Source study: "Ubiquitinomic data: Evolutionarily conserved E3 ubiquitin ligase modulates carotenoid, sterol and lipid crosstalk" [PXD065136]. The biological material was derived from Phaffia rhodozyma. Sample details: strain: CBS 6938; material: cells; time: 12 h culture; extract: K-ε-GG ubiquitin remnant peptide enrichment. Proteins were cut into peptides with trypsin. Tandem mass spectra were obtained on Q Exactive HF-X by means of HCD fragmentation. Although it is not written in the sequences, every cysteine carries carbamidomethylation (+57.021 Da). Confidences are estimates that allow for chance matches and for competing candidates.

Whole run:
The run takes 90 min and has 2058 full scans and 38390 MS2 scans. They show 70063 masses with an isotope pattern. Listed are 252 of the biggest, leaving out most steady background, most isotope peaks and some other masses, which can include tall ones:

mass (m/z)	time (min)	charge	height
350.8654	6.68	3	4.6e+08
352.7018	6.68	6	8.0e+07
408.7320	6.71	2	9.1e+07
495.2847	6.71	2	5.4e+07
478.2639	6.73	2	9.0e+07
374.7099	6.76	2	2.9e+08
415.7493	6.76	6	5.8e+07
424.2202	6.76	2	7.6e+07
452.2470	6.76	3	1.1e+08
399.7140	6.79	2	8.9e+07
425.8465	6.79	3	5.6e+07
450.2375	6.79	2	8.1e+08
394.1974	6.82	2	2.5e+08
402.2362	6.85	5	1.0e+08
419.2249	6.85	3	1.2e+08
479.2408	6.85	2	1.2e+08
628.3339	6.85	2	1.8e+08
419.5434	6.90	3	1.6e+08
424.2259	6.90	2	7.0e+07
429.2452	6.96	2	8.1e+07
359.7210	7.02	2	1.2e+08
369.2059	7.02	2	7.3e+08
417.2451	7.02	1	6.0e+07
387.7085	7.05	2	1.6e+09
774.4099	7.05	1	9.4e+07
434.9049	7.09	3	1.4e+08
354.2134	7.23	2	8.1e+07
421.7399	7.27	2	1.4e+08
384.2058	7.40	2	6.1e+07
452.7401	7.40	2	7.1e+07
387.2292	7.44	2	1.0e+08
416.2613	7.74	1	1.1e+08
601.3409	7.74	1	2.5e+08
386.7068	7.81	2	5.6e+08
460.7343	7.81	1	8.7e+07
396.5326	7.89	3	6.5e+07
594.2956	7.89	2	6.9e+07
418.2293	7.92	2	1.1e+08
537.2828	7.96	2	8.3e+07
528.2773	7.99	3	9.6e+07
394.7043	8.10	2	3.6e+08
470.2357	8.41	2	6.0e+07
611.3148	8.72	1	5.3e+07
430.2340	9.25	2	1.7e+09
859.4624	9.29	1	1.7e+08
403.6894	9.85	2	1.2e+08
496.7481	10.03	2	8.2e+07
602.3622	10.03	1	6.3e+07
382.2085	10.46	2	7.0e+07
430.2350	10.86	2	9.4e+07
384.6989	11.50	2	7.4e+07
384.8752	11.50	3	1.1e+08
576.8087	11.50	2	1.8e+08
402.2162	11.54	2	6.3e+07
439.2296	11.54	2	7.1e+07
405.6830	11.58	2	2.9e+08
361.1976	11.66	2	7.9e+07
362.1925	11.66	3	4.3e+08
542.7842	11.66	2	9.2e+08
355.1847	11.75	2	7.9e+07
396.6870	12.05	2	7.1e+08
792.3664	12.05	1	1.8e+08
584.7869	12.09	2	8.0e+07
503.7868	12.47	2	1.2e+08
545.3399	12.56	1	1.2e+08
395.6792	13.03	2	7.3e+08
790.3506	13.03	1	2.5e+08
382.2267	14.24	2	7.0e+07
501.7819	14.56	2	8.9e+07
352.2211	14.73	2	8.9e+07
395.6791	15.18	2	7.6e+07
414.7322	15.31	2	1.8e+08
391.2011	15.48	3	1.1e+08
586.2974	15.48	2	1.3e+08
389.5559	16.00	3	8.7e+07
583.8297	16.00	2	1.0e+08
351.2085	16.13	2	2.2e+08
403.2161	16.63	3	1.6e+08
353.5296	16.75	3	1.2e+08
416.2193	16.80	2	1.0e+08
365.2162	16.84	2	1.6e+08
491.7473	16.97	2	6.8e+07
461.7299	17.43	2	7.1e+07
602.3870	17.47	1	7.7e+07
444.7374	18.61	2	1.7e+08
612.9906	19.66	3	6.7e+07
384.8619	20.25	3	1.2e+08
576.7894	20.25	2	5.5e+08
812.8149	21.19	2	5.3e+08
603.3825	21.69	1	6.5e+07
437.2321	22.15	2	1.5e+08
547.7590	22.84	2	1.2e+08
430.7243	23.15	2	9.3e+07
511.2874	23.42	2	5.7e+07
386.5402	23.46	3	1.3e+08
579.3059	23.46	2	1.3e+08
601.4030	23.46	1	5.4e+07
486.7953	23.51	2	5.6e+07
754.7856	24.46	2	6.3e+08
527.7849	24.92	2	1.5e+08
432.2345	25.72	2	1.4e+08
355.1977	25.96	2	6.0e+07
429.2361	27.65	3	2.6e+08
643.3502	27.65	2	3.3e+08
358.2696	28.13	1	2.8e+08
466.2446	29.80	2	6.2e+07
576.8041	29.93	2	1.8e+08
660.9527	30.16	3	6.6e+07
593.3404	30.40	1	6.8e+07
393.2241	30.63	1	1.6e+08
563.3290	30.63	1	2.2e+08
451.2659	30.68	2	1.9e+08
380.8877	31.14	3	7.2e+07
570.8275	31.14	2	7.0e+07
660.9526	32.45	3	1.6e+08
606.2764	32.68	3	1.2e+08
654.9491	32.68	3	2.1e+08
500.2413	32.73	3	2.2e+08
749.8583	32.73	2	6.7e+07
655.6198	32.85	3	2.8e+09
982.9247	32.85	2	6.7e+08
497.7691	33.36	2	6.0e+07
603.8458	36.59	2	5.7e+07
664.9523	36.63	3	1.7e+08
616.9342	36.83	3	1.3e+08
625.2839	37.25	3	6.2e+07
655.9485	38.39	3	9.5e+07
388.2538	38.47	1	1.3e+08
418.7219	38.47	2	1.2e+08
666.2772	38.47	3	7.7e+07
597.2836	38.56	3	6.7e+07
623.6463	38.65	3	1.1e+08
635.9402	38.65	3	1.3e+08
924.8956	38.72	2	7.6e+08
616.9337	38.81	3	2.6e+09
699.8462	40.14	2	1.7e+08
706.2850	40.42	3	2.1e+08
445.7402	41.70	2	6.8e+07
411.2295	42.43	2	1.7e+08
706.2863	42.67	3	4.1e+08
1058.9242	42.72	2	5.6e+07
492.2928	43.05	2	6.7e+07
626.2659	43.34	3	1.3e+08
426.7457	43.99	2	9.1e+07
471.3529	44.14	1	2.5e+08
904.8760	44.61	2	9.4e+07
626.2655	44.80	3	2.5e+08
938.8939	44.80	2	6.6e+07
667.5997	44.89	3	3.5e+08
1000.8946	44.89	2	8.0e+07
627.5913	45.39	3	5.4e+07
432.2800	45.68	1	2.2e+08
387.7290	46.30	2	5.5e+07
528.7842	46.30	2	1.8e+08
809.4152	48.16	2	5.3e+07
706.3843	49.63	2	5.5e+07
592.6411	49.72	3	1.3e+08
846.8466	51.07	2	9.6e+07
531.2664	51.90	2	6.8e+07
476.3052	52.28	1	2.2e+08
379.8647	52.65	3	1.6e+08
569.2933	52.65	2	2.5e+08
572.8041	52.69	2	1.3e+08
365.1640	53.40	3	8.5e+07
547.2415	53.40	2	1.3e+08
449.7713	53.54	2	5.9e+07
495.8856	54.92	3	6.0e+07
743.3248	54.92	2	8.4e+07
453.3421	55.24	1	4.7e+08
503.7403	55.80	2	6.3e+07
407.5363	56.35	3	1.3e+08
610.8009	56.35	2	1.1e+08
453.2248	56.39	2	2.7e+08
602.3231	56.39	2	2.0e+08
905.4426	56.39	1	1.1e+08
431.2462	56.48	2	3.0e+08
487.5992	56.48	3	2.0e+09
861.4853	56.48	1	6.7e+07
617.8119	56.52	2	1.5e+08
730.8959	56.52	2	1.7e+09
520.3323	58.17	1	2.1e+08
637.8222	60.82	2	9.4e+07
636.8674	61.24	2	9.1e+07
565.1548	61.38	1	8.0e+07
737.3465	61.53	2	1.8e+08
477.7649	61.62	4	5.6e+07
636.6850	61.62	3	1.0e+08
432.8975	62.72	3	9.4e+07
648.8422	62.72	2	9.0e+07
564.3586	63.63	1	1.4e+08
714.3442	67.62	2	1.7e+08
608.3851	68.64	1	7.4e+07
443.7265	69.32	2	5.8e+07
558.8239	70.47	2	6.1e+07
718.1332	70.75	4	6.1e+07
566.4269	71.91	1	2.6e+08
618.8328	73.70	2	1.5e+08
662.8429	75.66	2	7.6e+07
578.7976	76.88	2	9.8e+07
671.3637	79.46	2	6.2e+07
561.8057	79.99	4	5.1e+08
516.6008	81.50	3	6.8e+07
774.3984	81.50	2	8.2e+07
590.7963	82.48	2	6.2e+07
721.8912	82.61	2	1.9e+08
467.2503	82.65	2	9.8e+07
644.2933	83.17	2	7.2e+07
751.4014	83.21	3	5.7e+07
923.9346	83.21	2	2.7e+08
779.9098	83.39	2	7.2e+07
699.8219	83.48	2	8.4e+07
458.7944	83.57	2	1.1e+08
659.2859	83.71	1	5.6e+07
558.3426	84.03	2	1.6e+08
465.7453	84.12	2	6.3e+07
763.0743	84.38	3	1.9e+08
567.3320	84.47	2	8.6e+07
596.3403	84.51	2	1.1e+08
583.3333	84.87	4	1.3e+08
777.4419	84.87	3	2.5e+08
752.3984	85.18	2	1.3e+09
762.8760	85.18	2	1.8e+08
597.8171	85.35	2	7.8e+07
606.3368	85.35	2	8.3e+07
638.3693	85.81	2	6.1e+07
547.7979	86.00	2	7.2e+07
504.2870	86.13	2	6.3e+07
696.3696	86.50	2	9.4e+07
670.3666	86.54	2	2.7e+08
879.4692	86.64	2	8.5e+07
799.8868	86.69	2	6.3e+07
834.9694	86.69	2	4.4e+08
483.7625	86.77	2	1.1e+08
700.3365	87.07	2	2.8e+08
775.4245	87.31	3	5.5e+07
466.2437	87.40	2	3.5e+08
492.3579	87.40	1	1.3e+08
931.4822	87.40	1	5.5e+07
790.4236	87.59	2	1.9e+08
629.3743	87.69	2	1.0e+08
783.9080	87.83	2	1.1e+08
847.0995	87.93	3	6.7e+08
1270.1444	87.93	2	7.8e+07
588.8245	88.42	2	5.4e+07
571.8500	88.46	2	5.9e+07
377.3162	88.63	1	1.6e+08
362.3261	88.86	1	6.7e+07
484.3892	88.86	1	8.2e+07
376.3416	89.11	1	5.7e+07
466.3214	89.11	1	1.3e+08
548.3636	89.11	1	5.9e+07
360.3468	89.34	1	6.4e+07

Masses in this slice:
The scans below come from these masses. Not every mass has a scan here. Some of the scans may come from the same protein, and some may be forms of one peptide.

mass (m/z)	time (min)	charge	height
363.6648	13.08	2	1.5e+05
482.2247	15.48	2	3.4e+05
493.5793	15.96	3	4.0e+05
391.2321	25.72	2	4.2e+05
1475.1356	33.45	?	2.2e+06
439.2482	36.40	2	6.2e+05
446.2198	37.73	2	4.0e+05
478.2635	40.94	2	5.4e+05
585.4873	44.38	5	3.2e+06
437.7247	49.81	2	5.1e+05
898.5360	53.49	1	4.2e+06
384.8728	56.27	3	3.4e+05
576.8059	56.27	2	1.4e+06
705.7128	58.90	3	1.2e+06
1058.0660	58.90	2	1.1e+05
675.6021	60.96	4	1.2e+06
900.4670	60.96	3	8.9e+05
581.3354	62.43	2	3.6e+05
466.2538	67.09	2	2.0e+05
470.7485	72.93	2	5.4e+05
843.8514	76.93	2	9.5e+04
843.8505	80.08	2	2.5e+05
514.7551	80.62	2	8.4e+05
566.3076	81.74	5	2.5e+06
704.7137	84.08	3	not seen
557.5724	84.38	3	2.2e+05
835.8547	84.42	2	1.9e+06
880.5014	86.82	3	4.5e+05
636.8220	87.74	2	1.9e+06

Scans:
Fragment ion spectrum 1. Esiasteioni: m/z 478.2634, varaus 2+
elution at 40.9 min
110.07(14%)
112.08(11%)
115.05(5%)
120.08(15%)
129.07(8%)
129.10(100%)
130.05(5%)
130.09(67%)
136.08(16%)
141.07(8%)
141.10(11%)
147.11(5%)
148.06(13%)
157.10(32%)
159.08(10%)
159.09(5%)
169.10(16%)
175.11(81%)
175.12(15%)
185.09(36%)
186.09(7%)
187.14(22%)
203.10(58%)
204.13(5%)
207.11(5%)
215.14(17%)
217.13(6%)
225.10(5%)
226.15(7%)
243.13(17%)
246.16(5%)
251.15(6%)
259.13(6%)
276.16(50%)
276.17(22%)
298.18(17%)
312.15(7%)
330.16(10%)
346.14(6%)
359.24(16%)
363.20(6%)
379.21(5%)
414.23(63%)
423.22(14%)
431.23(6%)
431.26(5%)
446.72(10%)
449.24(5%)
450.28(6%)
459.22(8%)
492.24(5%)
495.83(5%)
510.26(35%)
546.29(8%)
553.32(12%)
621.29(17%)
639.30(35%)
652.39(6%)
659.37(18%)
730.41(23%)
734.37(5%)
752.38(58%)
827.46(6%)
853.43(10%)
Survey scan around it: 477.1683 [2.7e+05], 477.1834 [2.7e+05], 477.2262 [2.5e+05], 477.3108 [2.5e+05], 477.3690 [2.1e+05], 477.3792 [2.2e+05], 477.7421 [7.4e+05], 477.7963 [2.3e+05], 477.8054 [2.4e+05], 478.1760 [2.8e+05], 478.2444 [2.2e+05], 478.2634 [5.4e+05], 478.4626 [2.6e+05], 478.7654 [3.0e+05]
Labelled peaks:
129.07 → b_2
129.10 → y_1-H2O
130.09 → y_1-NH3
147.11 → y_1
204.13 → y_2
414.23 → y_8^2
431.26 → y_4
546.29 → y_5
659.37 → y_6
730.41 → y_7
827.46 → y_8
Leading candidate: GAPALDNLGK
Confidence in the match: 0.99
Source protein: Cytochrome c oxidase assembly factor 3 (A0A0F7SNC2, Phaffia rhodozyma)

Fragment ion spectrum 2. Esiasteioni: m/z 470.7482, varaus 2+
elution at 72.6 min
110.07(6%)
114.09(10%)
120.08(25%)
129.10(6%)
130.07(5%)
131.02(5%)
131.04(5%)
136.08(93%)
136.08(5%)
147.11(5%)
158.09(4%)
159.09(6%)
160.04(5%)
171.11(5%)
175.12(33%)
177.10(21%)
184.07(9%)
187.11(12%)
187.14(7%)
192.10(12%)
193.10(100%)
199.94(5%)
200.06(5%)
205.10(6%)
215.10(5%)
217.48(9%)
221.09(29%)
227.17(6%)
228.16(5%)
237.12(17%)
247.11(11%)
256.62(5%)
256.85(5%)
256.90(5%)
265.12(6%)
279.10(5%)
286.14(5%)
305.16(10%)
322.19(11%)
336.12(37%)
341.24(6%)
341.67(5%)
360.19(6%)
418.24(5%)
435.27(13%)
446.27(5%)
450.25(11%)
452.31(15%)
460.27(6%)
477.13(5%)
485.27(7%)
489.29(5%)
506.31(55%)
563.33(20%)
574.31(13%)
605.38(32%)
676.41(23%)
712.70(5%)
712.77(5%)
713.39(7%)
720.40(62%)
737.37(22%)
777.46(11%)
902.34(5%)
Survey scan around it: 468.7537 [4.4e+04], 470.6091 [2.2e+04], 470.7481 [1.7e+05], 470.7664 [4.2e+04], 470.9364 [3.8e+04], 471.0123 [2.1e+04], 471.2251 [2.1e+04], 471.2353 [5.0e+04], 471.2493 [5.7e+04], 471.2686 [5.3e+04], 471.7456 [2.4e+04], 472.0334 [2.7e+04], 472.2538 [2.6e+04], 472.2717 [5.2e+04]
Labelled peaks:
120.08 → Imm-F
136.08 → Imm-Y
158.09 → y_1-NH3
171.11 → internal-VA
175.12 → y_1
187.11 → internal-DV-CO
193.10 → a_2
215.10 → internal-DV
221.09 → b_2
279.10 → internal-YD
286.14 → internal-DVA
305.16 → y_2-NH3
322.19 → y_2
336.12 → b_3
418.24 → y_3-NH3
435.27 → y_3
489.29 → y_4-NH3
506.31 → y_4
605.38 → y_5
720.40 → y_6
Leading candidate: GYDVALFR
Confidence in the match: 0.99
Source protein: TPMT family (A0A0F7SI01, Phaffia rhodozyma)

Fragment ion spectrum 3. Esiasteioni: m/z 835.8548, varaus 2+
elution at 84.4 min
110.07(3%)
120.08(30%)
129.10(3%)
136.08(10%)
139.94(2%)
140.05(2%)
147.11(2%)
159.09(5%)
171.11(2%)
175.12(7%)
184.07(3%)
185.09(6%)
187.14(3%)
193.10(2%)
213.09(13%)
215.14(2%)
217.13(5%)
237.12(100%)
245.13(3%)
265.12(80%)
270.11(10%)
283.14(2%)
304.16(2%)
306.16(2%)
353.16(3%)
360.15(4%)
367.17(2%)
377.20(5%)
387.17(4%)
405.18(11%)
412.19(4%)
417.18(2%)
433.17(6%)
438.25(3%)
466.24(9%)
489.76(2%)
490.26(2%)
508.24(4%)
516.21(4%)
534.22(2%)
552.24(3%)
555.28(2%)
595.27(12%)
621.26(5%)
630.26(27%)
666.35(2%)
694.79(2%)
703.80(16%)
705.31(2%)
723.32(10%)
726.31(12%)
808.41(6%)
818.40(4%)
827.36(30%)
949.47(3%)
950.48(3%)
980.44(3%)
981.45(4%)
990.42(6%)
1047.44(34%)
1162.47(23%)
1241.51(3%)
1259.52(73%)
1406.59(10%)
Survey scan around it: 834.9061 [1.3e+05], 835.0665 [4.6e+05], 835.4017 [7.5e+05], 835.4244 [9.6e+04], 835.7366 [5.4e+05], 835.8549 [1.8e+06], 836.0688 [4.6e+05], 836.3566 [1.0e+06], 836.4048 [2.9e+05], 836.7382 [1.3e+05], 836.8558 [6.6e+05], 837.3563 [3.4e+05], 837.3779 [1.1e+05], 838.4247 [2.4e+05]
Labelled peaks:
120.08 → Imm-F
136.08 → Imm-Y
175.12 → y_1
185.09 → internal-PD-CO
213.09 → internal-PD
217.13 → internal-FP-CO
237.12 → a_2
245.13 → internal-FP
265.12 → b_2
270.11 → internal-PDG
306.16 → y_2
360.15 → internal-FPD
377.20 → y_3
405.18 → y_7-H2O^2
412.19 → b_3
417.18 → internal-FPDG
433.17 → internal-PDGY
508.24 → y_4
534.22 → internal-PDGYT
595.27 → y_5
621.26 → y_11-H2O^2
630.26 → y_11^2
694.79 → y_12-H2O^2
703.80 → y_12^2
726.31 → y_6
827.36 → y_7
990.42 → y_8
1047.44 → y_9
1162.47 → y_10
1241.51 → y_11-H2O
1259.52 → y_11
1406.59 → y_12
Leading candidate: TYFPDGYTMSMAMR
Confidence in the match: 0.99
Source protein: Cytochrome c oxidase assembly factor 3 (A0A0F7SNC2, Phaffia rhodozyma)

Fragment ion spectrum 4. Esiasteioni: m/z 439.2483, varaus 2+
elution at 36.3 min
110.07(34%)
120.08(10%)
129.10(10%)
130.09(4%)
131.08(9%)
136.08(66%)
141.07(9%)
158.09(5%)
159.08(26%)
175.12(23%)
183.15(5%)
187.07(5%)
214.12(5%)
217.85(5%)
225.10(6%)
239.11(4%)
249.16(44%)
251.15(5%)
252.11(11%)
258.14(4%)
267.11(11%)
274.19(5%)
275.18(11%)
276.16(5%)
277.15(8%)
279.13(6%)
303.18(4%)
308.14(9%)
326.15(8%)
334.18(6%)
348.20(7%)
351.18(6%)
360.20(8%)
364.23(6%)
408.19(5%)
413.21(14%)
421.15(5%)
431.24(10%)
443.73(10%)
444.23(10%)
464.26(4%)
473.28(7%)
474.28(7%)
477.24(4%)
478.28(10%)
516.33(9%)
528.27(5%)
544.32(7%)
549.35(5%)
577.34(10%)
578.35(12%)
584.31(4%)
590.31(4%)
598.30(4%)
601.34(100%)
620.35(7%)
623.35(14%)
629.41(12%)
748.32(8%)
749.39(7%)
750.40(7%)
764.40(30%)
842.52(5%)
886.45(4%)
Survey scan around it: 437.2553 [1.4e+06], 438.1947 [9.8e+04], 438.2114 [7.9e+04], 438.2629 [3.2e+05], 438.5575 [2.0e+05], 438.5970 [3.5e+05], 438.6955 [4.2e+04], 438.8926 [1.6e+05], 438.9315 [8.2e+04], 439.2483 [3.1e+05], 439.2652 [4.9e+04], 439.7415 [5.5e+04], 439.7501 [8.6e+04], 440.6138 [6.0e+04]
Labelled peaks:
136.08 → Imm-Y
158.09 → y_1-NH3
175.12 → y_1
249.16 → a_2
277.15 → b_2
303.18 → y_2
334.18 → b_3
431.24 → y_3
544.32 → y_4
584.31 → y_5-NH3
601.34 → y_5
764.40 → y_6
Leading candidate: LYGLQQR
Confidence in the match: 0.99
Source protein: HAM1-like N-terminal domain-containing protein (A0A0F7SG25, Phaffia rhodozyma)
Probable co-eluting peptide: IIHNVIPIHEK (3+, m/z 438.26): y_2 276.16, b_3 364.23, y_3 413.21, b_4 478.28, b_5 577.34, y_5 623.35

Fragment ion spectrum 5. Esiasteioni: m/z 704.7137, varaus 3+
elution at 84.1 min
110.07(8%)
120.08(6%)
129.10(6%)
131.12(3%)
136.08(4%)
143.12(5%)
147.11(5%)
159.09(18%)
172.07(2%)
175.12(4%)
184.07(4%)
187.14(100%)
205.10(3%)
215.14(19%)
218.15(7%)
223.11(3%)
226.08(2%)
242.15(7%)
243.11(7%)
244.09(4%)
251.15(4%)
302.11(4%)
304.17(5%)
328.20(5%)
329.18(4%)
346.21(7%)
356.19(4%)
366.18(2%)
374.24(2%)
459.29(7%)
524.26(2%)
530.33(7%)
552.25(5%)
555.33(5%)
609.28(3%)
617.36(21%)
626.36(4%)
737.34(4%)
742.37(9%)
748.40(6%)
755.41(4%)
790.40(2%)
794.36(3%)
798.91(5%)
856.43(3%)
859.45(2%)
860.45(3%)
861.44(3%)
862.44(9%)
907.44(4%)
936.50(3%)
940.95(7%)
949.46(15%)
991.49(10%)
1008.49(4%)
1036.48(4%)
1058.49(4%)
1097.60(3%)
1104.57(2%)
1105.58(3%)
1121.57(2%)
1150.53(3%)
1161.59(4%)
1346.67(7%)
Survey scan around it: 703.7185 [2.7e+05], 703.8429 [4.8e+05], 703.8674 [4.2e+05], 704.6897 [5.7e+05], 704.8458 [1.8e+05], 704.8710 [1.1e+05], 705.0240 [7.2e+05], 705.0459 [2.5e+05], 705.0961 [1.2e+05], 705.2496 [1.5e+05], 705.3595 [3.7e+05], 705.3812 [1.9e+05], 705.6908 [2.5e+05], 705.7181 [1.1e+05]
Labelled peaks:
110.07 → Imm-H
120.08 → Imm-F
136.08 → Imm-Y
175.12 → y_1
242.15 → b_2
328.20 → a_3
356.19 → b_3
555.33 → y_5
626.36 → y_6
755.41 → y_7
862.44 → b_15-H2O^2
1097.60 → y_10
Leading candidate: IQNFLYHVTQIEAPSPVR
Confidence in the match: 0.90
Source protein: HAM1-like N-terminal domain-containing protein (A0A0F7SG25, Phaffia rhodozyma)
Probable co-eluting peptide: TLWDIHGQGLENMSALQAK (3+, m/z 704.69): y_1 147.11, b_2 215.14, y_2 218.15, y_3 346.21, y_4 459.29, y_5 530.33, y_6 617.36, y_7 748.40, y_9 991.49, b_9 1008.49, y_10 1104.57, b_10 1121.57, y_11 1161.59, y_13 1346.67

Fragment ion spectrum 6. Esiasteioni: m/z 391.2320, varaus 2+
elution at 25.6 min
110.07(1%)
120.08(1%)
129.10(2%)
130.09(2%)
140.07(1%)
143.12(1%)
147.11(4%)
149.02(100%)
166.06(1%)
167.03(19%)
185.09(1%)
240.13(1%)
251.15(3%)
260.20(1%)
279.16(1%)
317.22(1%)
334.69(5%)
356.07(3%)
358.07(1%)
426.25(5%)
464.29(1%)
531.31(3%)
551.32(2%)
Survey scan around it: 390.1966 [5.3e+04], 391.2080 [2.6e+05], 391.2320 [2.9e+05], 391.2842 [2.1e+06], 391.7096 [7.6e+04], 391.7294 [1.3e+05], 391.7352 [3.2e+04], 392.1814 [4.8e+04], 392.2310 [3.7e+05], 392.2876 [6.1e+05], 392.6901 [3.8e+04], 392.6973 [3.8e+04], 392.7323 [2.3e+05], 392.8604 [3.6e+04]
Labelled peaks:
110.07 → Imm-H
129.10 → y_1-H2O
130.09 → y_1-NH3
147.11 → y_1
251.15 → b_2
260.20 → y_2
317.22 → y_3
334.69 → y_6^2
531.31 → y_5
Leading candidate: LHVDGLK
Confidence in the match: 0.90
Source protein: HAM1-like N-terminal domain-containing protein (A0A0F7SG25, Phaffia rhodozyma)

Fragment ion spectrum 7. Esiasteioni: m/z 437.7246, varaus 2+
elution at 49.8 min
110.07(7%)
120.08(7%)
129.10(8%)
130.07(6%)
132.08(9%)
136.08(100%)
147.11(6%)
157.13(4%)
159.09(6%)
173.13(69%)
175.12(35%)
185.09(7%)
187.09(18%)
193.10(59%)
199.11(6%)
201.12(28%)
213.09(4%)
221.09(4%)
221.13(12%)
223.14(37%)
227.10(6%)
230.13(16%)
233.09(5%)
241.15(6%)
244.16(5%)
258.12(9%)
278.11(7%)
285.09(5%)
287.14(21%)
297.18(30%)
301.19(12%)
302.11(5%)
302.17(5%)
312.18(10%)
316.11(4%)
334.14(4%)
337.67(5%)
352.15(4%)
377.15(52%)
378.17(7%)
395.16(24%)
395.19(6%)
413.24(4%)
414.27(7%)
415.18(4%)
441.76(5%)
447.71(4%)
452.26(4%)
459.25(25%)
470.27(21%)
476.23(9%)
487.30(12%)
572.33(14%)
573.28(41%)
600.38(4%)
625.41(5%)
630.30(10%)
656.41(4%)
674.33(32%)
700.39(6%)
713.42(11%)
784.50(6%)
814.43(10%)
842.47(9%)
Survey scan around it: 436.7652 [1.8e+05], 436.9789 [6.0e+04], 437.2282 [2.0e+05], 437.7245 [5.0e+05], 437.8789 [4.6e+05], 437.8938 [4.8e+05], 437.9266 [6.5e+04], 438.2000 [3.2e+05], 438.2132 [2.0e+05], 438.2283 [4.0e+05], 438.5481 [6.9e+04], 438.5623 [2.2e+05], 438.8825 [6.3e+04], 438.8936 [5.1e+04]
Labelled peaks:
159.09 → Imm-W
173.13 → a_2
175.12 → y_1
201.12 → b_2
287.14 → y_4^2
302.17 → b_3
337.67 → y_5^2
476.23 → y_3
573.28 → y_4
674.33 → y_5
Leading candidate: SITPWDR
Confidence in the match: 0.90
Source protein: TPMT family (A0A0F7SI01, Phaffia rhodozyma)

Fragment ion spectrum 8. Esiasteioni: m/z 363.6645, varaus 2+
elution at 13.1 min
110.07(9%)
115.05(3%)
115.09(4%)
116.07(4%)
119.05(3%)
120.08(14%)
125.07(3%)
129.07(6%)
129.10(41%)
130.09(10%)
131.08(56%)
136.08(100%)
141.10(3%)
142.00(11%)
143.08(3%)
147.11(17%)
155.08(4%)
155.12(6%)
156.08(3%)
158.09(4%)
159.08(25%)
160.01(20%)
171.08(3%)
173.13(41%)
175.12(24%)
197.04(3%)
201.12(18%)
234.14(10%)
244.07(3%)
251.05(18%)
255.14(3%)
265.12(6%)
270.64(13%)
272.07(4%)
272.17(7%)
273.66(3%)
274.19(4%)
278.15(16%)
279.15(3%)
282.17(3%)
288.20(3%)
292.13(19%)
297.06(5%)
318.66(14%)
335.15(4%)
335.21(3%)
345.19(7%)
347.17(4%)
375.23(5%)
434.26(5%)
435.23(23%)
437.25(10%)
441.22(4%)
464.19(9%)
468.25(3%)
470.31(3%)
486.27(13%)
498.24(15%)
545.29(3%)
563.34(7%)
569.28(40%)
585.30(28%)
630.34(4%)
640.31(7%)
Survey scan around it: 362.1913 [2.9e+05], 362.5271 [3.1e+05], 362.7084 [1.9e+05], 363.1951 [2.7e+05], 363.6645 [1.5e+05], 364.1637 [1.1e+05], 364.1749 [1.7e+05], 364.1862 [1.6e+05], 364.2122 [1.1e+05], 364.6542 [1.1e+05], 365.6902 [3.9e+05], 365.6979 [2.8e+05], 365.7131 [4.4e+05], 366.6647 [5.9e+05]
Labelled peaks: -
Leading candidate: unknown

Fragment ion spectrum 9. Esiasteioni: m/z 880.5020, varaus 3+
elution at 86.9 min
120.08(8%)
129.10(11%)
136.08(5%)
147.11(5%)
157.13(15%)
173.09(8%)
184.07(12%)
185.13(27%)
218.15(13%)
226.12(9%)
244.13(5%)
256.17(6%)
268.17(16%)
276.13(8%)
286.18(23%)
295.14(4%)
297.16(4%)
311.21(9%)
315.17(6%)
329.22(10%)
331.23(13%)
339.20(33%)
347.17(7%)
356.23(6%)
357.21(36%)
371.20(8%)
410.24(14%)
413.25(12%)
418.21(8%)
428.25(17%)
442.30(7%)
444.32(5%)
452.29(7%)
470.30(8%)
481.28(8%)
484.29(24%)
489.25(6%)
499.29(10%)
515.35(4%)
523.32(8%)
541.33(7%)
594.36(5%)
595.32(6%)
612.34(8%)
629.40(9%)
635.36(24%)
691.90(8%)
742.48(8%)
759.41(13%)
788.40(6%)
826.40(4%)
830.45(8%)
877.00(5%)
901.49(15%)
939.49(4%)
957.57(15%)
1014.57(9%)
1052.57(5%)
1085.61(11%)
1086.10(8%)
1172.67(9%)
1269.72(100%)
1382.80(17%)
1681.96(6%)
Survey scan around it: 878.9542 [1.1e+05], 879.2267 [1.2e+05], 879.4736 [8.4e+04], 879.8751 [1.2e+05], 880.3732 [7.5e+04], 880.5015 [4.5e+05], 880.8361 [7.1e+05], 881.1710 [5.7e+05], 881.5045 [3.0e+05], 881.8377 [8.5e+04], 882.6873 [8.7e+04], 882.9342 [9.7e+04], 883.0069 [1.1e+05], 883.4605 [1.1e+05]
Labelled peaks:
120.08 → Imm-F
129.10 → y_1-H2O
147.11 → y_1
157.13 → a_2
173.09 → internal-AT
185.13 → b_2
218.15 → y_2
226.12 → internal-ATA-H2O
244.13 → internal-ATA
256.17 → internal-AIA
268.17 → b_3-H2O
276.13 → internal-FQ
286.18 → b_3
329.22 → a_4
331.23 → y_3
339.20 → b_4-H2O
347.17 → internal-AFQ
356.23 → internal-K[GG]L
357.21 → b_4
371.20 → internal-AGK[GG]
413.25 → internal-GK[GG]L
418.21 → internal-AAFQ
442.30 → a_5
444.32 → y_4
452.29 → b_5-H2O
470.30 → b_5
484.29 → internal-AGK[GG]L
515.35 → y_5
523.32 → b_6-H2O
541.33 → b_6
594.36 → b_7-H2O
629.40 → y_6
635.36 → y_12^2
691.90 → y_13^2
742.48 → y_7
877.00 → y_16^2
957.57 → y_9
1014.57 → y_18^2
1172.67 → y_11
1269.72 → y_12
1382.80 → y_13
1681.96 → y_15
Leading candidate: IATAIAAFQAGK[GG]LPSQSQLNALLAK
Confidence in the match: 0.99
Source protein: HAM1-like N-terminal domain-containing protein (A0A0F7SG25, Phaffia rhodozyma)

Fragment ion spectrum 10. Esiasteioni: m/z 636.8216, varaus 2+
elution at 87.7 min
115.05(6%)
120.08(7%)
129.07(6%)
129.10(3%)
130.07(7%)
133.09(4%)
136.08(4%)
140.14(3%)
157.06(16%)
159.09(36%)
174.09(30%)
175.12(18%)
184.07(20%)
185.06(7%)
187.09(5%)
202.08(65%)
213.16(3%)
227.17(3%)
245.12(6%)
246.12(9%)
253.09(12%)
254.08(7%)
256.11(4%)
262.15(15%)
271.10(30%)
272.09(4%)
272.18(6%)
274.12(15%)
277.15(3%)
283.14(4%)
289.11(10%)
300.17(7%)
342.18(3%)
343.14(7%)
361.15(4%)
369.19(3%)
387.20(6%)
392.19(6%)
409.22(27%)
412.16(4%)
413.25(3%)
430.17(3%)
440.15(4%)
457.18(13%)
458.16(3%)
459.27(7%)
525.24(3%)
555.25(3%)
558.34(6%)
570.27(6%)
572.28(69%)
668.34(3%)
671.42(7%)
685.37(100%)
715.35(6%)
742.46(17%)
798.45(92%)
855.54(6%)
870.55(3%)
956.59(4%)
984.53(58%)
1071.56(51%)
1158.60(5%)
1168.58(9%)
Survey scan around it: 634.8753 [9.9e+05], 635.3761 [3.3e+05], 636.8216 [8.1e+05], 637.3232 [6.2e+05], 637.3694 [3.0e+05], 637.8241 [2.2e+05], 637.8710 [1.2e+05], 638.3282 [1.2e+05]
Labelled peaks:
120.08 → Imm-F
136.08 → Imm-Y
159.09 → Imm-W
174.09 → a_2
175.12 → y_1
184.07 → b_2-H2O
185.06 → b_2-NH3
202.08 → b_2
227.17 → internal-LL
245.12 → y_2-NH3
246.12 → internal-SW-CO
256.11 → internal-SW-H2O
262.15 → y_2
271.10 → b_3-H2O
272.09 → b_3-NH3
272.18 → internal-WL-CO
274.12 → internal-SW
277.15 → internal-LY
289.11 → b_3
300.17 → internal-WL
343.14 → internal-SSW-H2O
361.15 → internal-SSW
369.19 → internal-SWL-H2O
387.20 → internal-SWL
392.19 → y_3-NH3
409.22 → y_3
413.25 → internal-WLL
457.18 → b_4-H2O
555.25 → y_4-NH3
570.27 → b_5-H2O
572.28 → y_4
668.34 → y_5-NH3
685.37 → y_5
798.45 → y_6
984.53 → y_7
1071.56 → y_8
1158.60 → y_9
Leading candidate: NSSWLLYFSR
Confidence in the match: 0.99
Source protein: HAM1-like N-terminal domain-containing protein (A0A0F7SG25, Phaffia rhodozyma)

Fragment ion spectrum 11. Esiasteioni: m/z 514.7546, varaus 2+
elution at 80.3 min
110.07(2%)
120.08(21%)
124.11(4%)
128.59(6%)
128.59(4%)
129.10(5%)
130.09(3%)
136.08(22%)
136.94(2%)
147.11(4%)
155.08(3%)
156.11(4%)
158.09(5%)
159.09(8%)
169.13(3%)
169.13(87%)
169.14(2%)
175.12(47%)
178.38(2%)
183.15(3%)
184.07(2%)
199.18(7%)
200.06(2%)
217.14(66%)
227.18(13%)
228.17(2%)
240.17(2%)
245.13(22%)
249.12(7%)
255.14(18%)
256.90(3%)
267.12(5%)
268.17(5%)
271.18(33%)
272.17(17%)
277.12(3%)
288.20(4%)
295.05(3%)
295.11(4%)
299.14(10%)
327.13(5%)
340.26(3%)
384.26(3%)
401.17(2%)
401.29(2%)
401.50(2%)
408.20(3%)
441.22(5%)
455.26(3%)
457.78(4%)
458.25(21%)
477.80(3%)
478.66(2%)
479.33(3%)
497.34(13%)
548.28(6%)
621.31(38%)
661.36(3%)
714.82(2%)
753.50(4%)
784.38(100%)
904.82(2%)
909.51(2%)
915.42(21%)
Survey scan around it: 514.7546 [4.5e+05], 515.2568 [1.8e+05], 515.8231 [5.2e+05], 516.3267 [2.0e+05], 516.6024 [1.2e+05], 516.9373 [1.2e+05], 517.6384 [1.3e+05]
Labelled peaks:
136.08 → Imm-Y
158.09 → y_1-NH3
159.09 → Imm-W
175.12 → y_1
217.14 → a_2
245.13 → b_2
255.14 → y_2-NH3
267.12 → internal-MY-CO
272.17 → y_2
295.11 → internal-MY
299.14 → internal-YY-CO
327.13 → internal-YY
408.20 → b_3
441.22 → y_3-NH3
458.25 → y_3
621.31 → y_4
784.38 → y_5
915.42 → y_6
Leading candidate: LMYYWPR
Confidence in the match: 0.99
Source protein: Cytochrome c oxidase assembly factor 3 (A0A0F7SNC2, Phaffia rhodozyma)

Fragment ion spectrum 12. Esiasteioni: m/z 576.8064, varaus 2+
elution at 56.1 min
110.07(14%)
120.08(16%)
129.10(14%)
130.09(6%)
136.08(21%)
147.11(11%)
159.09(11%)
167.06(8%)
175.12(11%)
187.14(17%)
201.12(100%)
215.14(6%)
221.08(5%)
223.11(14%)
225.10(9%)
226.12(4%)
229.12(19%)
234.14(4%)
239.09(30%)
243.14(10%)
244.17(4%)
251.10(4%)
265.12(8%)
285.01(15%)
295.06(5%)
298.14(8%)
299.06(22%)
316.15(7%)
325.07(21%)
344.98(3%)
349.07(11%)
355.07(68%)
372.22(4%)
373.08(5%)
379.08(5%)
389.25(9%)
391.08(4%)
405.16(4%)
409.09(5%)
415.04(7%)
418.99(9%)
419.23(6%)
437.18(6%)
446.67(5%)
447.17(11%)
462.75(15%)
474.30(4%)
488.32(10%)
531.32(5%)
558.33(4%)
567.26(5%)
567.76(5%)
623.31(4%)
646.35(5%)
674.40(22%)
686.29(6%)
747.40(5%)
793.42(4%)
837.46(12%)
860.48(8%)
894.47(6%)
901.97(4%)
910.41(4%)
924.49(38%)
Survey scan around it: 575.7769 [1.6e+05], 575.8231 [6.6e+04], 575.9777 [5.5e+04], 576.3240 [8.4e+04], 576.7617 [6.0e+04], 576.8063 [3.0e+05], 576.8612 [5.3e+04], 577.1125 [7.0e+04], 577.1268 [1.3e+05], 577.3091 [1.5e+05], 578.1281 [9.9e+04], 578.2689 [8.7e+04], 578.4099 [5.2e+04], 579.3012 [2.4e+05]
Labelled peaks:
129.10 → y_1-H2O
130.09 → y_1-NH3
136.08 → Imm-Y
147.11 → y_1
159.09 → Imm-W
201.12 → a_2
229.12 → b_2
298.14 → b_3-H2O
316.15 → b_3
372.22 → y_3-NH3
389.25 → y_3
419.23 → y_6^2
437.18 → internal-SYW
462.75 → y_7^2
488.32 → y_4
674.40 → y_5
837.46 → y_6
924.49 → y_7
Leading candidate: DISYWVNKK
Confidence in the match: 0.99
Source protein: HAM1-like N-terminal domain-containing protein (A0A0F7SG25, Phaffia rhodozyma)
Probable co-eluting peptide: CPFTGDVSIR (2+, m/z 576.28): y_1 175.12, b_3 405.16, y_4 474.30, y_6 646.35, y_7 747.40, y_8 894.47

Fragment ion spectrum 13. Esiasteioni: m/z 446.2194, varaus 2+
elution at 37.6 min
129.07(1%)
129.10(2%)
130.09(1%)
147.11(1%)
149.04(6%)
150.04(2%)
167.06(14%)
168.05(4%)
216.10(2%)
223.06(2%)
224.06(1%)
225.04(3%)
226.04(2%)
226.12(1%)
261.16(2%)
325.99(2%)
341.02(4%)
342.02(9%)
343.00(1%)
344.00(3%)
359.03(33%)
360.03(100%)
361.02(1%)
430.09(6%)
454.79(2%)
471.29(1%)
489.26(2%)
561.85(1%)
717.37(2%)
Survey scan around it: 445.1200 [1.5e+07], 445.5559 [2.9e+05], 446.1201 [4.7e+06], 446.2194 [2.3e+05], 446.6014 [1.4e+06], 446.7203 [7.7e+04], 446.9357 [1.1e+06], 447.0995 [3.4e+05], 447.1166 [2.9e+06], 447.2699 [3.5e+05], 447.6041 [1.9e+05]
Labelled peaks:
489.26 → y_3
717.37 → y_5
Leading candidate: SSDLWQR
Confidence in the match: 0.90
Source protein: HAM1-like N-terminal domain-containing protein (A0A0F7SG25, Phaffia rhodozyma)

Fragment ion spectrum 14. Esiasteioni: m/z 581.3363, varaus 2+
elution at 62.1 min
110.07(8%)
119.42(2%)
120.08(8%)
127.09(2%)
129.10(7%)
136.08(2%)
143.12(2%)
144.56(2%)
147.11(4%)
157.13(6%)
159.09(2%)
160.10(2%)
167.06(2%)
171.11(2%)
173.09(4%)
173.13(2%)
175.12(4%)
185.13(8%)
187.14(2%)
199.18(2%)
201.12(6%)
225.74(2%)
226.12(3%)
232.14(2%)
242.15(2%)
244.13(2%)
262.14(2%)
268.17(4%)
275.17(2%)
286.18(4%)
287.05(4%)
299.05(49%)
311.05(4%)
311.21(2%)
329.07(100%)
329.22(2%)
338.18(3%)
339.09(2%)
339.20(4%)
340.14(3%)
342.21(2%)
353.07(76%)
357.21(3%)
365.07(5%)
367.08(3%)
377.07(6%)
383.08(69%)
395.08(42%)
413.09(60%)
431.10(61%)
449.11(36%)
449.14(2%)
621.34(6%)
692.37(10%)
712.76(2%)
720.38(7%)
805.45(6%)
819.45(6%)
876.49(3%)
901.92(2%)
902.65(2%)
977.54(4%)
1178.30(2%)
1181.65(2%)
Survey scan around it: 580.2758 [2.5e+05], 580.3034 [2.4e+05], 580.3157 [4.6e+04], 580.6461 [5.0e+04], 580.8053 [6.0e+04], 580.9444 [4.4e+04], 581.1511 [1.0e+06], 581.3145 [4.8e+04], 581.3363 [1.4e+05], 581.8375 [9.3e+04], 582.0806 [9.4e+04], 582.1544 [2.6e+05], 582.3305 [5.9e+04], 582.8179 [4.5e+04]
Relative to scan 9, the neutral mass is about 1477.83 Da lighter. Recurring here: scan 9's b_2, b_3, b_4 and y_1.
Labelled peaks:
120.08 → Imm-F
129.10 → y_1-H2O
147.11 → y_1
157.13 → a_2
185.13 → b_2
268.17 → b_3-H2O
275.17 → y_3
286.18 → b_3
329.22 → a_4
339.20 → b_4-H2O
357.21 → b_4
621.34 → y_6
692.37 → y_7
805.45 → y_8
876.49 → y_9
977.54 → y_10
Leading candidate: IATAIAAFQAGK
Confidence in the match: 0.90
Source protein: HAM1-like N-terminal domain-containing protein (A0A0F7SG25, Phaffia rhodozyma)

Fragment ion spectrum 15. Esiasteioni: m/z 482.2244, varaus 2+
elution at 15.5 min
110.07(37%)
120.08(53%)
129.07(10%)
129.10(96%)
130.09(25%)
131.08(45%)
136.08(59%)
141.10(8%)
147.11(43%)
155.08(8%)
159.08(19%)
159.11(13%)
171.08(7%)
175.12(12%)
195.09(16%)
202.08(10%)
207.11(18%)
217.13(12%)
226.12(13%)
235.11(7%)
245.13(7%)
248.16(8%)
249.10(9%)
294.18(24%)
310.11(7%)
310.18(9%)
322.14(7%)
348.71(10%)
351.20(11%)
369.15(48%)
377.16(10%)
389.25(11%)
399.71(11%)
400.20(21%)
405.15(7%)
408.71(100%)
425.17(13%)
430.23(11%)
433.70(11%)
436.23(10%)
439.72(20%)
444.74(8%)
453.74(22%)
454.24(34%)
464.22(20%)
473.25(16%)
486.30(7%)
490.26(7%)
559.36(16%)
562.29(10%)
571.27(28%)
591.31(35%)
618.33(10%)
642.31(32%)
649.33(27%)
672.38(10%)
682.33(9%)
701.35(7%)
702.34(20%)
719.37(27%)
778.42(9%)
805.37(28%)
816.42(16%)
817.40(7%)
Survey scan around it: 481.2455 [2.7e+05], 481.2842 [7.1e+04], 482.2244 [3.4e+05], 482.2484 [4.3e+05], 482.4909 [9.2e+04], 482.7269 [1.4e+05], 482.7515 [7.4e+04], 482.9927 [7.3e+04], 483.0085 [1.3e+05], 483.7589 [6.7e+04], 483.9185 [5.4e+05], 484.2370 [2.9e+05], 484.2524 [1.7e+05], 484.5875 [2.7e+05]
Labelled peaks:
129.10 → y_1-H2O
130.09 → y_1-NH3
131.08 → a_2
136.08 → Imm-Y
147.11 → y_1
159.08 → b_2
310.18 → y_2
322.14 → b_3
425.17 → internal-SSSY
571.27 → y_5
642.31 → y_6
805.37 → y_7
Leading candidate: SAYASSSYK
Confidence in the match: 0.99
Source protein: Protoheme IX farnesyltransferase, mitochondrial (A0A0F7SN38, Phaffia rhodozyma)

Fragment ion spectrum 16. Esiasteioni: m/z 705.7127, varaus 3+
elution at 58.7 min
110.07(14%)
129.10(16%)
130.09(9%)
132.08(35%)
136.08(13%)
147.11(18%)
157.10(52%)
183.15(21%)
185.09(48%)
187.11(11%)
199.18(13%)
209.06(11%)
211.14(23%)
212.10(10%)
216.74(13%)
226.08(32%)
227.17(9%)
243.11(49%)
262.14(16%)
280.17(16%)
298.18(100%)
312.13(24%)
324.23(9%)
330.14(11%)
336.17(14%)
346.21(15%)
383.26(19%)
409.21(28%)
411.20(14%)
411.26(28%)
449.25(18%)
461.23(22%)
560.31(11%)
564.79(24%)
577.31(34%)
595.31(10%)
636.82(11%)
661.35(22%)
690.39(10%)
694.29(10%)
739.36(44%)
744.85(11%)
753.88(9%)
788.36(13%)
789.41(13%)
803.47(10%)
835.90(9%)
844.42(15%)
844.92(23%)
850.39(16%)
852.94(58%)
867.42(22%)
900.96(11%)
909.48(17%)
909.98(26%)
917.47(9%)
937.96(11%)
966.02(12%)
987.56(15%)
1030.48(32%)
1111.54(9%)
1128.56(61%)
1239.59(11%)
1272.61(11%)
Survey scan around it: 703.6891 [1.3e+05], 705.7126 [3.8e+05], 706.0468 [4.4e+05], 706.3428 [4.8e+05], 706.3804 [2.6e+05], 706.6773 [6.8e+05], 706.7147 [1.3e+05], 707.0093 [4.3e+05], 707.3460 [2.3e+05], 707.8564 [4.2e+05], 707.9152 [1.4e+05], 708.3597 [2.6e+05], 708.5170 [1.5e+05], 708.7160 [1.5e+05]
Labelled peaks:
110.07 → Imm-H
129.10 → y_1-H2O
130.09 → y_1-NH3
147.11 → y_1
157.10 → a_2
183.15 → internal-PL-CO
185.09 → b_2
199.18 → internal-LL-CO
211.14 → internal-PL
212.10 → internal-PN
227.17 → internal-LL
243.11 → internal-NQ
280.17 → b_3-H2O
298.18 → b_3
324.23 → internal-PLL
336.17 → internal-PTH
346.21 → y_3
383.26 → a_4
411.26 → b_4
449.25 → internal-LPTH
461.23 → y_4
560.31 → y_5
564.79 → y_10^2
577.31 → internal-PTHLQ
661.35 → y_6
753.88 → y_13^2
789.41 → y_7
844.42 → y_15-NH3^2
852.94 → y_15^2
900.96 → y_16-NH3^2
909.48 → y_16^2
909.98 → y_16^2 M+1
917.47 → y_8
966.02 → y_17^2
987.56 → b_9
1111.54 → y_10-NH3
1128.56 → y_10
1239.59 → y_11-NH3
Leading candidate: SPLLPTHLQPNQQTVDQAK
Confidence in the match: 0.99
Source protein: HAM1-like N-terminal domain-containing protein (A0A0F7SG25, Phaffia rhodozyma)

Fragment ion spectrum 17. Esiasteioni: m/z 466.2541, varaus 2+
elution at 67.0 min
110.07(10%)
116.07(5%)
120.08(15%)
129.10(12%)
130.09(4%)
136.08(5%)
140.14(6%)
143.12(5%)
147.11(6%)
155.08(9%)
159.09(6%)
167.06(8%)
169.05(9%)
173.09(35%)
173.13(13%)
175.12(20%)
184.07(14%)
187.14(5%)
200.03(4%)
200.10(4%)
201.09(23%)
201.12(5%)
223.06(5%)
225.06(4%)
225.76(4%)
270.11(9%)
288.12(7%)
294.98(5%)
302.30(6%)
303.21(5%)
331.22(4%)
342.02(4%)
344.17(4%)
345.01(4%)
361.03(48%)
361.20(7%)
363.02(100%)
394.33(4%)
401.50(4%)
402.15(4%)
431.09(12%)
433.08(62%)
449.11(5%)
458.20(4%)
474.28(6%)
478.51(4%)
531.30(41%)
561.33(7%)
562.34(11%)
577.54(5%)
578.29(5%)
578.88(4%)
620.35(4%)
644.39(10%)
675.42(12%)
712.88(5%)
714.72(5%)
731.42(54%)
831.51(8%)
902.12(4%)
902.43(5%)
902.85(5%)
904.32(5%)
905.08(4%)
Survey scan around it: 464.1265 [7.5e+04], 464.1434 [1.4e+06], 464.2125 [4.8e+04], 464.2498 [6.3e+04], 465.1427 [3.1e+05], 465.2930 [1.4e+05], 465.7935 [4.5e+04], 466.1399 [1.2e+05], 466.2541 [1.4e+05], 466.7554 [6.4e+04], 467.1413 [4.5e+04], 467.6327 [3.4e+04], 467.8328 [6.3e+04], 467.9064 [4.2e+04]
Labelled peaks:
159.09 → Imm-W
173.09 → a_2
175.12 → y_1
201.09 → b_2
270.11 → b_3-H2O
288.12 → b_3
344.17 → y_2-NH3
361.20 → y_2
474.28 → y_3
531.30 → y_4
644.39 → y_5
731.42 → y_6
Leading candidate: AESLGLWR
Confidence in the match: 0.99
Source protein: HAM1-like N-terminal domain-containing protein (A0A0F7SG25, Phaffia rhodozyma)

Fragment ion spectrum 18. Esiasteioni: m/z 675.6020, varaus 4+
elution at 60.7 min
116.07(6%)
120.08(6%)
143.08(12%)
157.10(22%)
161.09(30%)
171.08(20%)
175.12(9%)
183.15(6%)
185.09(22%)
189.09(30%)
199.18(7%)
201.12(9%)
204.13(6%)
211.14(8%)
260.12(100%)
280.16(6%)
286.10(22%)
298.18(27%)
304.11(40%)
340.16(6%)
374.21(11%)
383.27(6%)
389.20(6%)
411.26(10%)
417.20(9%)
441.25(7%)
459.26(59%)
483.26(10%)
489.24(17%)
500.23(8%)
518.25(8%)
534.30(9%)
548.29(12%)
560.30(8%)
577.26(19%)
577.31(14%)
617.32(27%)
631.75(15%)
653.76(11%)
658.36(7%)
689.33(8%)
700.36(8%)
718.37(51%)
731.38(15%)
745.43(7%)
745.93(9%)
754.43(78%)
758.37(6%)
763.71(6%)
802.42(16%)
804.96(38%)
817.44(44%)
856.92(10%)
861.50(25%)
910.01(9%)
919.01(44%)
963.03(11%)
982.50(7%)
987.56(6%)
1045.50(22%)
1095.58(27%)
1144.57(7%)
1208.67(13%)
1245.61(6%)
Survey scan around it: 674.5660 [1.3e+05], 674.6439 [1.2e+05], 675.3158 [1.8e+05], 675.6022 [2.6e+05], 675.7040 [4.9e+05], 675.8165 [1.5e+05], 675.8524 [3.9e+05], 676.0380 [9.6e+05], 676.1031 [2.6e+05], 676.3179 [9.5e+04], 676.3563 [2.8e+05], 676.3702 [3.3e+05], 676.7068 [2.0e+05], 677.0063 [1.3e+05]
Against scan 16, the neutral mass is about 584.26 Da heavier. Recurring here: scan 16's b_2, b_3, b_4 and b_9. Moved by the same mass, divided by the ion's charge: that scan's y_1 to 731.38 (y_5 here), y_4 to 1045.50 (y_8 here), y_5 to 1144.57 (y_9 here), y_6 to 1245.61 (y_10 here), y_10^2 to 856.92 (y_14^2 here).
Labelled peaks:
157.10 → a_2
175.12 → y_1
185.09 → b_2
280.16 → b_3-H2O
298.18 → b_3
374.21 → y_3
383.27 → a_4
411.26 → b_4
489.24 → y_4
534.30 → b_10-NH3^2
731.38 → y_5
763.71 → y_19^3
802.42 → y_6
856.92 → y_14^2
987.56 → b_9
1045.50 → y_8
1144.57 → y_9
1245.61 → y_10
Leading candidate: SPLLPTHLQPNQQTVDQAK[GG]DQAR
Confidence in the match: 0.99
Source protein: HAM1-like N-terminal domain-containing protein (A0A0F7SG25, Phaffia rhodozyma)
Probable co-eluting peptide: TSDLTPRPNIIVTGTPGTGK (3+, m/z 675.70): b_2 189.09, y_2 204.13, b_3 304.11, b_4 417.20, y_5 459.26, b_5 518.25, y_6 560.30, y_7 617.32, y_8 718.37, y_9 817.44, b_10 1095.58, b_11 1208.67

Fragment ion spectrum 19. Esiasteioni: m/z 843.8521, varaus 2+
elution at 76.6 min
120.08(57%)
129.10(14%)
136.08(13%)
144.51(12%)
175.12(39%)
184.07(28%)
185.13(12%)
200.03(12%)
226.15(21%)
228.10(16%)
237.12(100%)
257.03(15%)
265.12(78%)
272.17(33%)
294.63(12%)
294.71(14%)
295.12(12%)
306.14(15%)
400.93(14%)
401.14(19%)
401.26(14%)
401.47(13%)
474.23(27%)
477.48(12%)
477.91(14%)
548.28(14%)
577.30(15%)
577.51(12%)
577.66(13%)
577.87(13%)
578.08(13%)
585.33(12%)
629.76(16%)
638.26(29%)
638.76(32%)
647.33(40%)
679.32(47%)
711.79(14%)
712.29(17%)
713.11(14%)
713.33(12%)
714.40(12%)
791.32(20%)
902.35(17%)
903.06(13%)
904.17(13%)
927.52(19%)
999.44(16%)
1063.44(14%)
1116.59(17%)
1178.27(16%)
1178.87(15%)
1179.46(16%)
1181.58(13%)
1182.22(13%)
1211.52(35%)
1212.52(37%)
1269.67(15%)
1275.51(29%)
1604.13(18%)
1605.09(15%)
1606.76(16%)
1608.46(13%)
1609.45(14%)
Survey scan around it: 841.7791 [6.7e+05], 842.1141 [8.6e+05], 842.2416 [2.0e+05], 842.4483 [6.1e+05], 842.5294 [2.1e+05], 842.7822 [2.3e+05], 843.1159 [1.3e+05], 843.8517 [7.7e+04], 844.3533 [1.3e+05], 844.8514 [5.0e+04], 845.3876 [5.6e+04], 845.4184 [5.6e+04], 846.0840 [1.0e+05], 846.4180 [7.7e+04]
Labelled peaks:
120.08 → Imm-F
136.08 → Imm-Y
175.12 → y_1
237.12 → a_2
265.12 → b_2
629.76 → y_11-NH3^2
638.26 → y_11^2
638.76 → y_11^2 M+1
711.79 → y_12^2
712.29 → y_12^2 M+1
999.44 → y_9-CH4SO
1063.44 → y_9
1179.46 → b_10
1211.52 → y_11-CH4SO
1212.52 → y_11-CH4SO M+1
1275.51 → y_11
Leading candidate: TYFPDGYTM[Oxidation]SMAMR
Confidence in the match: 0.45
Also possible: TYFPDGYTMSM[Oxidation]AMR 0.30; TYFPDGYTMSMAM[Oxidation]R 0.15
Source protein: Cytochrome c oxidase assembly factor 3 (A0A0F7SNC2, Phaffia rhodozyma)

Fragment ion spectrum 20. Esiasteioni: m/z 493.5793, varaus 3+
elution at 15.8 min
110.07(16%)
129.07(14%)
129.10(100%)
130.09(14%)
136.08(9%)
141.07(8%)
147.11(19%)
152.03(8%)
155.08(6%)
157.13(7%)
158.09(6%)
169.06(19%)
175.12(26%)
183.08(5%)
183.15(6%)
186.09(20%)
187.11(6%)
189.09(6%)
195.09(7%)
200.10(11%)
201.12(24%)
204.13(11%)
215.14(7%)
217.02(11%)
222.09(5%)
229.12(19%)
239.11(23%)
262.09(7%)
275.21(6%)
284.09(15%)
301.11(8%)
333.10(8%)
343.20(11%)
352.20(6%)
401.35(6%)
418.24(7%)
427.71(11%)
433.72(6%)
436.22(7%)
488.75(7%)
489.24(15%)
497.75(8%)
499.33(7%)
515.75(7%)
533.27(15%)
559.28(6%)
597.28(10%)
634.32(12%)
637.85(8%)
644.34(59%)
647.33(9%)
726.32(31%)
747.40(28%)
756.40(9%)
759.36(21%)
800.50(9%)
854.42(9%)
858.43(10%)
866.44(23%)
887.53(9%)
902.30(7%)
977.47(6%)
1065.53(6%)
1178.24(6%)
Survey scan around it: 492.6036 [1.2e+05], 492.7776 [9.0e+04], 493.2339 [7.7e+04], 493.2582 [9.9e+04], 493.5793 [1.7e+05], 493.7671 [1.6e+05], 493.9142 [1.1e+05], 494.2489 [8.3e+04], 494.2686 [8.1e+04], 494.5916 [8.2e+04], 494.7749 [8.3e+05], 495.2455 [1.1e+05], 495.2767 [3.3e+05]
Labelled peaks:
129.10 → y_1-H2O
130.09 → y_1-NH3
136.08 → Imm-Y
147.11 → y_1
158.09 → a_2
169.06 → b_2-NH3
186.09 → b_2
275.21 → y_2
284.09 → b_3-NH3
301.11 → b_3
433.72 → y_7^2
488.75 → y_8-H2O^2
489.24 → y_8-NH3^2
497.75 → y_8^2
533.27 → y_9^2
647.33 → y_11^2
866.44 → y_7
977.47 → y_8-NH3
1065.53 → y_9
Leading candidate: GQDLAQGNEQYKK
Confidence in the match: 0.99
Source protein: HAM1-like N-terminal domain-containing protein (A0A0F7SG25, Phaffia rhodozyma)

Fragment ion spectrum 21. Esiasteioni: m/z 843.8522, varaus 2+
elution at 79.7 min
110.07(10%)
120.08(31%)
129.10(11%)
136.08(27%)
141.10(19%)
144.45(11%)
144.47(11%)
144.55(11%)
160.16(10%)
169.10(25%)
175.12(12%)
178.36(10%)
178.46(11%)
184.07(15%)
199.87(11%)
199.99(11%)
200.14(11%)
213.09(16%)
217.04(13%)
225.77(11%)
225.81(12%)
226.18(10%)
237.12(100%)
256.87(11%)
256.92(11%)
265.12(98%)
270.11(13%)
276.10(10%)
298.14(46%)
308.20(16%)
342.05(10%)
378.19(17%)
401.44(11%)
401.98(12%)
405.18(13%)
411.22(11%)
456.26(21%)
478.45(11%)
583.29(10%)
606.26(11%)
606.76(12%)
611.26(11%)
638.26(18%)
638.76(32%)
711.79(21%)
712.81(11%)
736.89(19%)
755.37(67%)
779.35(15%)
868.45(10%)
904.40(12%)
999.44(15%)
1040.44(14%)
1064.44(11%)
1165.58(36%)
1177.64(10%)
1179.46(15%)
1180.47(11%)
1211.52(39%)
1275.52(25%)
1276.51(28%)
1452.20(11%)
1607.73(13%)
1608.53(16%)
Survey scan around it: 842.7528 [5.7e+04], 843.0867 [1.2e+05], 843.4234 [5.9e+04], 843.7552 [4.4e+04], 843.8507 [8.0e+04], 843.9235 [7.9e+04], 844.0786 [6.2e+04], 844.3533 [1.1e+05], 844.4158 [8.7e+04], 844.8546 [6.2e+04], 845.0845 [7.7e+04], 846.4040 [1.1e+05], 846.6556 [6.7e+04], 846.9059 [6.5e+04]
Labelled peaks:
120.08 → Imm-F
136.08 → Imm-Y
175.12 → y_1
237.12 → a_2
265.12 → b_2
270.11 → internal-PDG
606.26 → b_5-H2O
611.26 → y_5
638.26 → y_11^2
711.79 → y_12^2
779.35 → y_7-CH4SO
999.44 → y_9-CH4SO
1211.52 → y_11-CH4SO
1275.52 → y_11
1276.51 → b_11-H2O
Leading candidate: TYFPDGYTMSMAM[Oxidation]R
Confidence in the match: 0.45
Also possible: TYFPDGYTMSM[Oxidation]AMR 0.45
Source protein: Cytochrome c oxidase assembly factor 3 (A0A0F7SNC2, Phaffia rhodozyma)

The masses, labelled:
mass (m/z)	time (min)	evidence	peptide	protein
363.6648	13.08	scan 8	unknown	-
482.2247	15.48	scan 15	SAYASSSYK	Protoheme IX farnesyltransferase, mitochondrial (A0A0F7SN38)
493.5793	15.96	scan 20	GQDLAQGNEQYKK	HAM1-like N-terminal domain-containing protein (A0A0F7SG25)
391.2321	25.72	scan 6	LHVDGLK	HAM1-like N-terminal domain-containing protein (A0A0F7SG25)
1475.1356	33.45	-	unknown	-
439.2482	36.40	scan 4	LYGLQQR	HAM1-like N-terminal domain-containing protein (A0A0F7SG25)
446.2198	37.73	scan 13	SSDLWQR	HAM1-like N-terminal domain-containing protein (A0A0F7SG25)
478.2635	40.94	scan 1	GAPALDNLGK	Cytochrome c oxidase assembly factor 3 (A0A0F7SNC2)
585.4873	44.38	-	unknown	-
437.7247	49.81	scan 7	SITPWDR	TPMT family (A0A0F7SI01)
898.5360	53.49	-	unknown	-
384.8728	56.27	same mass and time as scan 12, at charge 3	DISYWVNKK	HAM1-like N-terminal domain-containing protein (A0A0F7SG25)
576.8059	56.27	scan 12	DISYWVNKK	HAM1-like N-terminal domain-containing protein (A0A0F7SG25)
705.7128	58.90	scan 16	SPLLPTHLQPNQQTVDQAK	HAM1-like N-terminal domain-containing protein (A0A0F7SG25)
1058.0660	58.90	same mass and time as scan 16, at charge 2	SPLLPTHLQPNQQTVDQAK	HAM1-like N-terminal domain-containing protein (A0A0F7SG25)
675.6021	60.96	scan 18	SPLLPTHLQPNQQTVDQAK[GG]DQAR	HAM1-like N-terminal domain-containing protein (A0A0F7SG25)
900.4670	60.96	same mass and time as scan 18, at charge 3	SPLLPTHLQPNQQTVDQAK[GG]DQAR	HAM1-like N-terminal domain-containing protein (A0A0F7SG25)
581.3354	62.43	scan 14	IATAIAAFQAGK	HAM1-like N-terminal domain-containing protein (A0A0F7SG25)
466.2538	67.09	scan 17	AESLGLWR	HAM1-like N-terminal domain-containing protein (A0A0F7SG25)
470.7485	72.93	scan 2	GYDVALFR	TPMT family (A0A0F7SI01)
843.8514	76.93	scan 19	TYFPDGYTM[Oxidation]SMAMR (site uncertain)	Cytochrome c oxidase assembly factor 3 (A0A0F7SNC2)
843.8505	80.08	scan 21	TYFPDGYTMSMAM[Oxidation]R (site uncertain)	Cytochrome c oxidase assembly factor 3 (A0A0F7SNC2)
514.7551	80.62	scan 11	LMYYWPR	Cytochrome c oxidase assembly factor 3 (A0A0F7SNC2)
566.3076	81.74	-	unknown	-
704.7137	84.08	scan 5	IQNFLYHVTQIEAPSPVR	HAM1-like N-terminal domain-containing protein (A0A0F7SG25)
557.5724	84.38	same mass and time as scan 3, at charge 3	TYFPDGYTMSMAMR	Cytochrome c oxidase assembly factor 3 (A0A0F7SNC2)
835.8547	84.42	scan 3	TYFPDGYTMSMAMR	Cytochrome c oxidase assembly factor 3 (A0A0F7SNC2)
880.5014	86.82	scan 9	IATAIAAFQAGK[GG]LPSQSQLNALLAK	HAM1-like N-terminal domain-containing protein (A0A0F7SG25)
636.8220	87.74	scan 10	NSSWLLYFSR	HAM1-like N-terminal domain-containing protein (A0A0F7SG25)

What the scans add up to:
- Scans 1, 3, 11, 19 and 21: 3 peptides of Cytochrome c oxidase assembly factor 3 (A0A0F7SNC2, Phaffia rhodozyma). These scans cover residues 16-29, 149-155 and 162-171 of its 186 residues.
- Scans 2 and 7: 2 peptides of TPMT family (A0A0F7SI01, Phaffia rhodozyma). These scans cover residues 25-31 and 65-72 of its 215 residues.
- Scans 4, 5, 6, 9, 10, 12, 13, 14, 16, 17, 18 and 20: 12 peptides of HAM1-like N-terminal domain-containing protein (A0A0F7SG25, Phaffia rhodozyma). These scans cover residues 6-28, 34-58, 110-127, 396-415, 464-471, 546-552, 557-565, 623-632 and 662-668 of its 801 residues.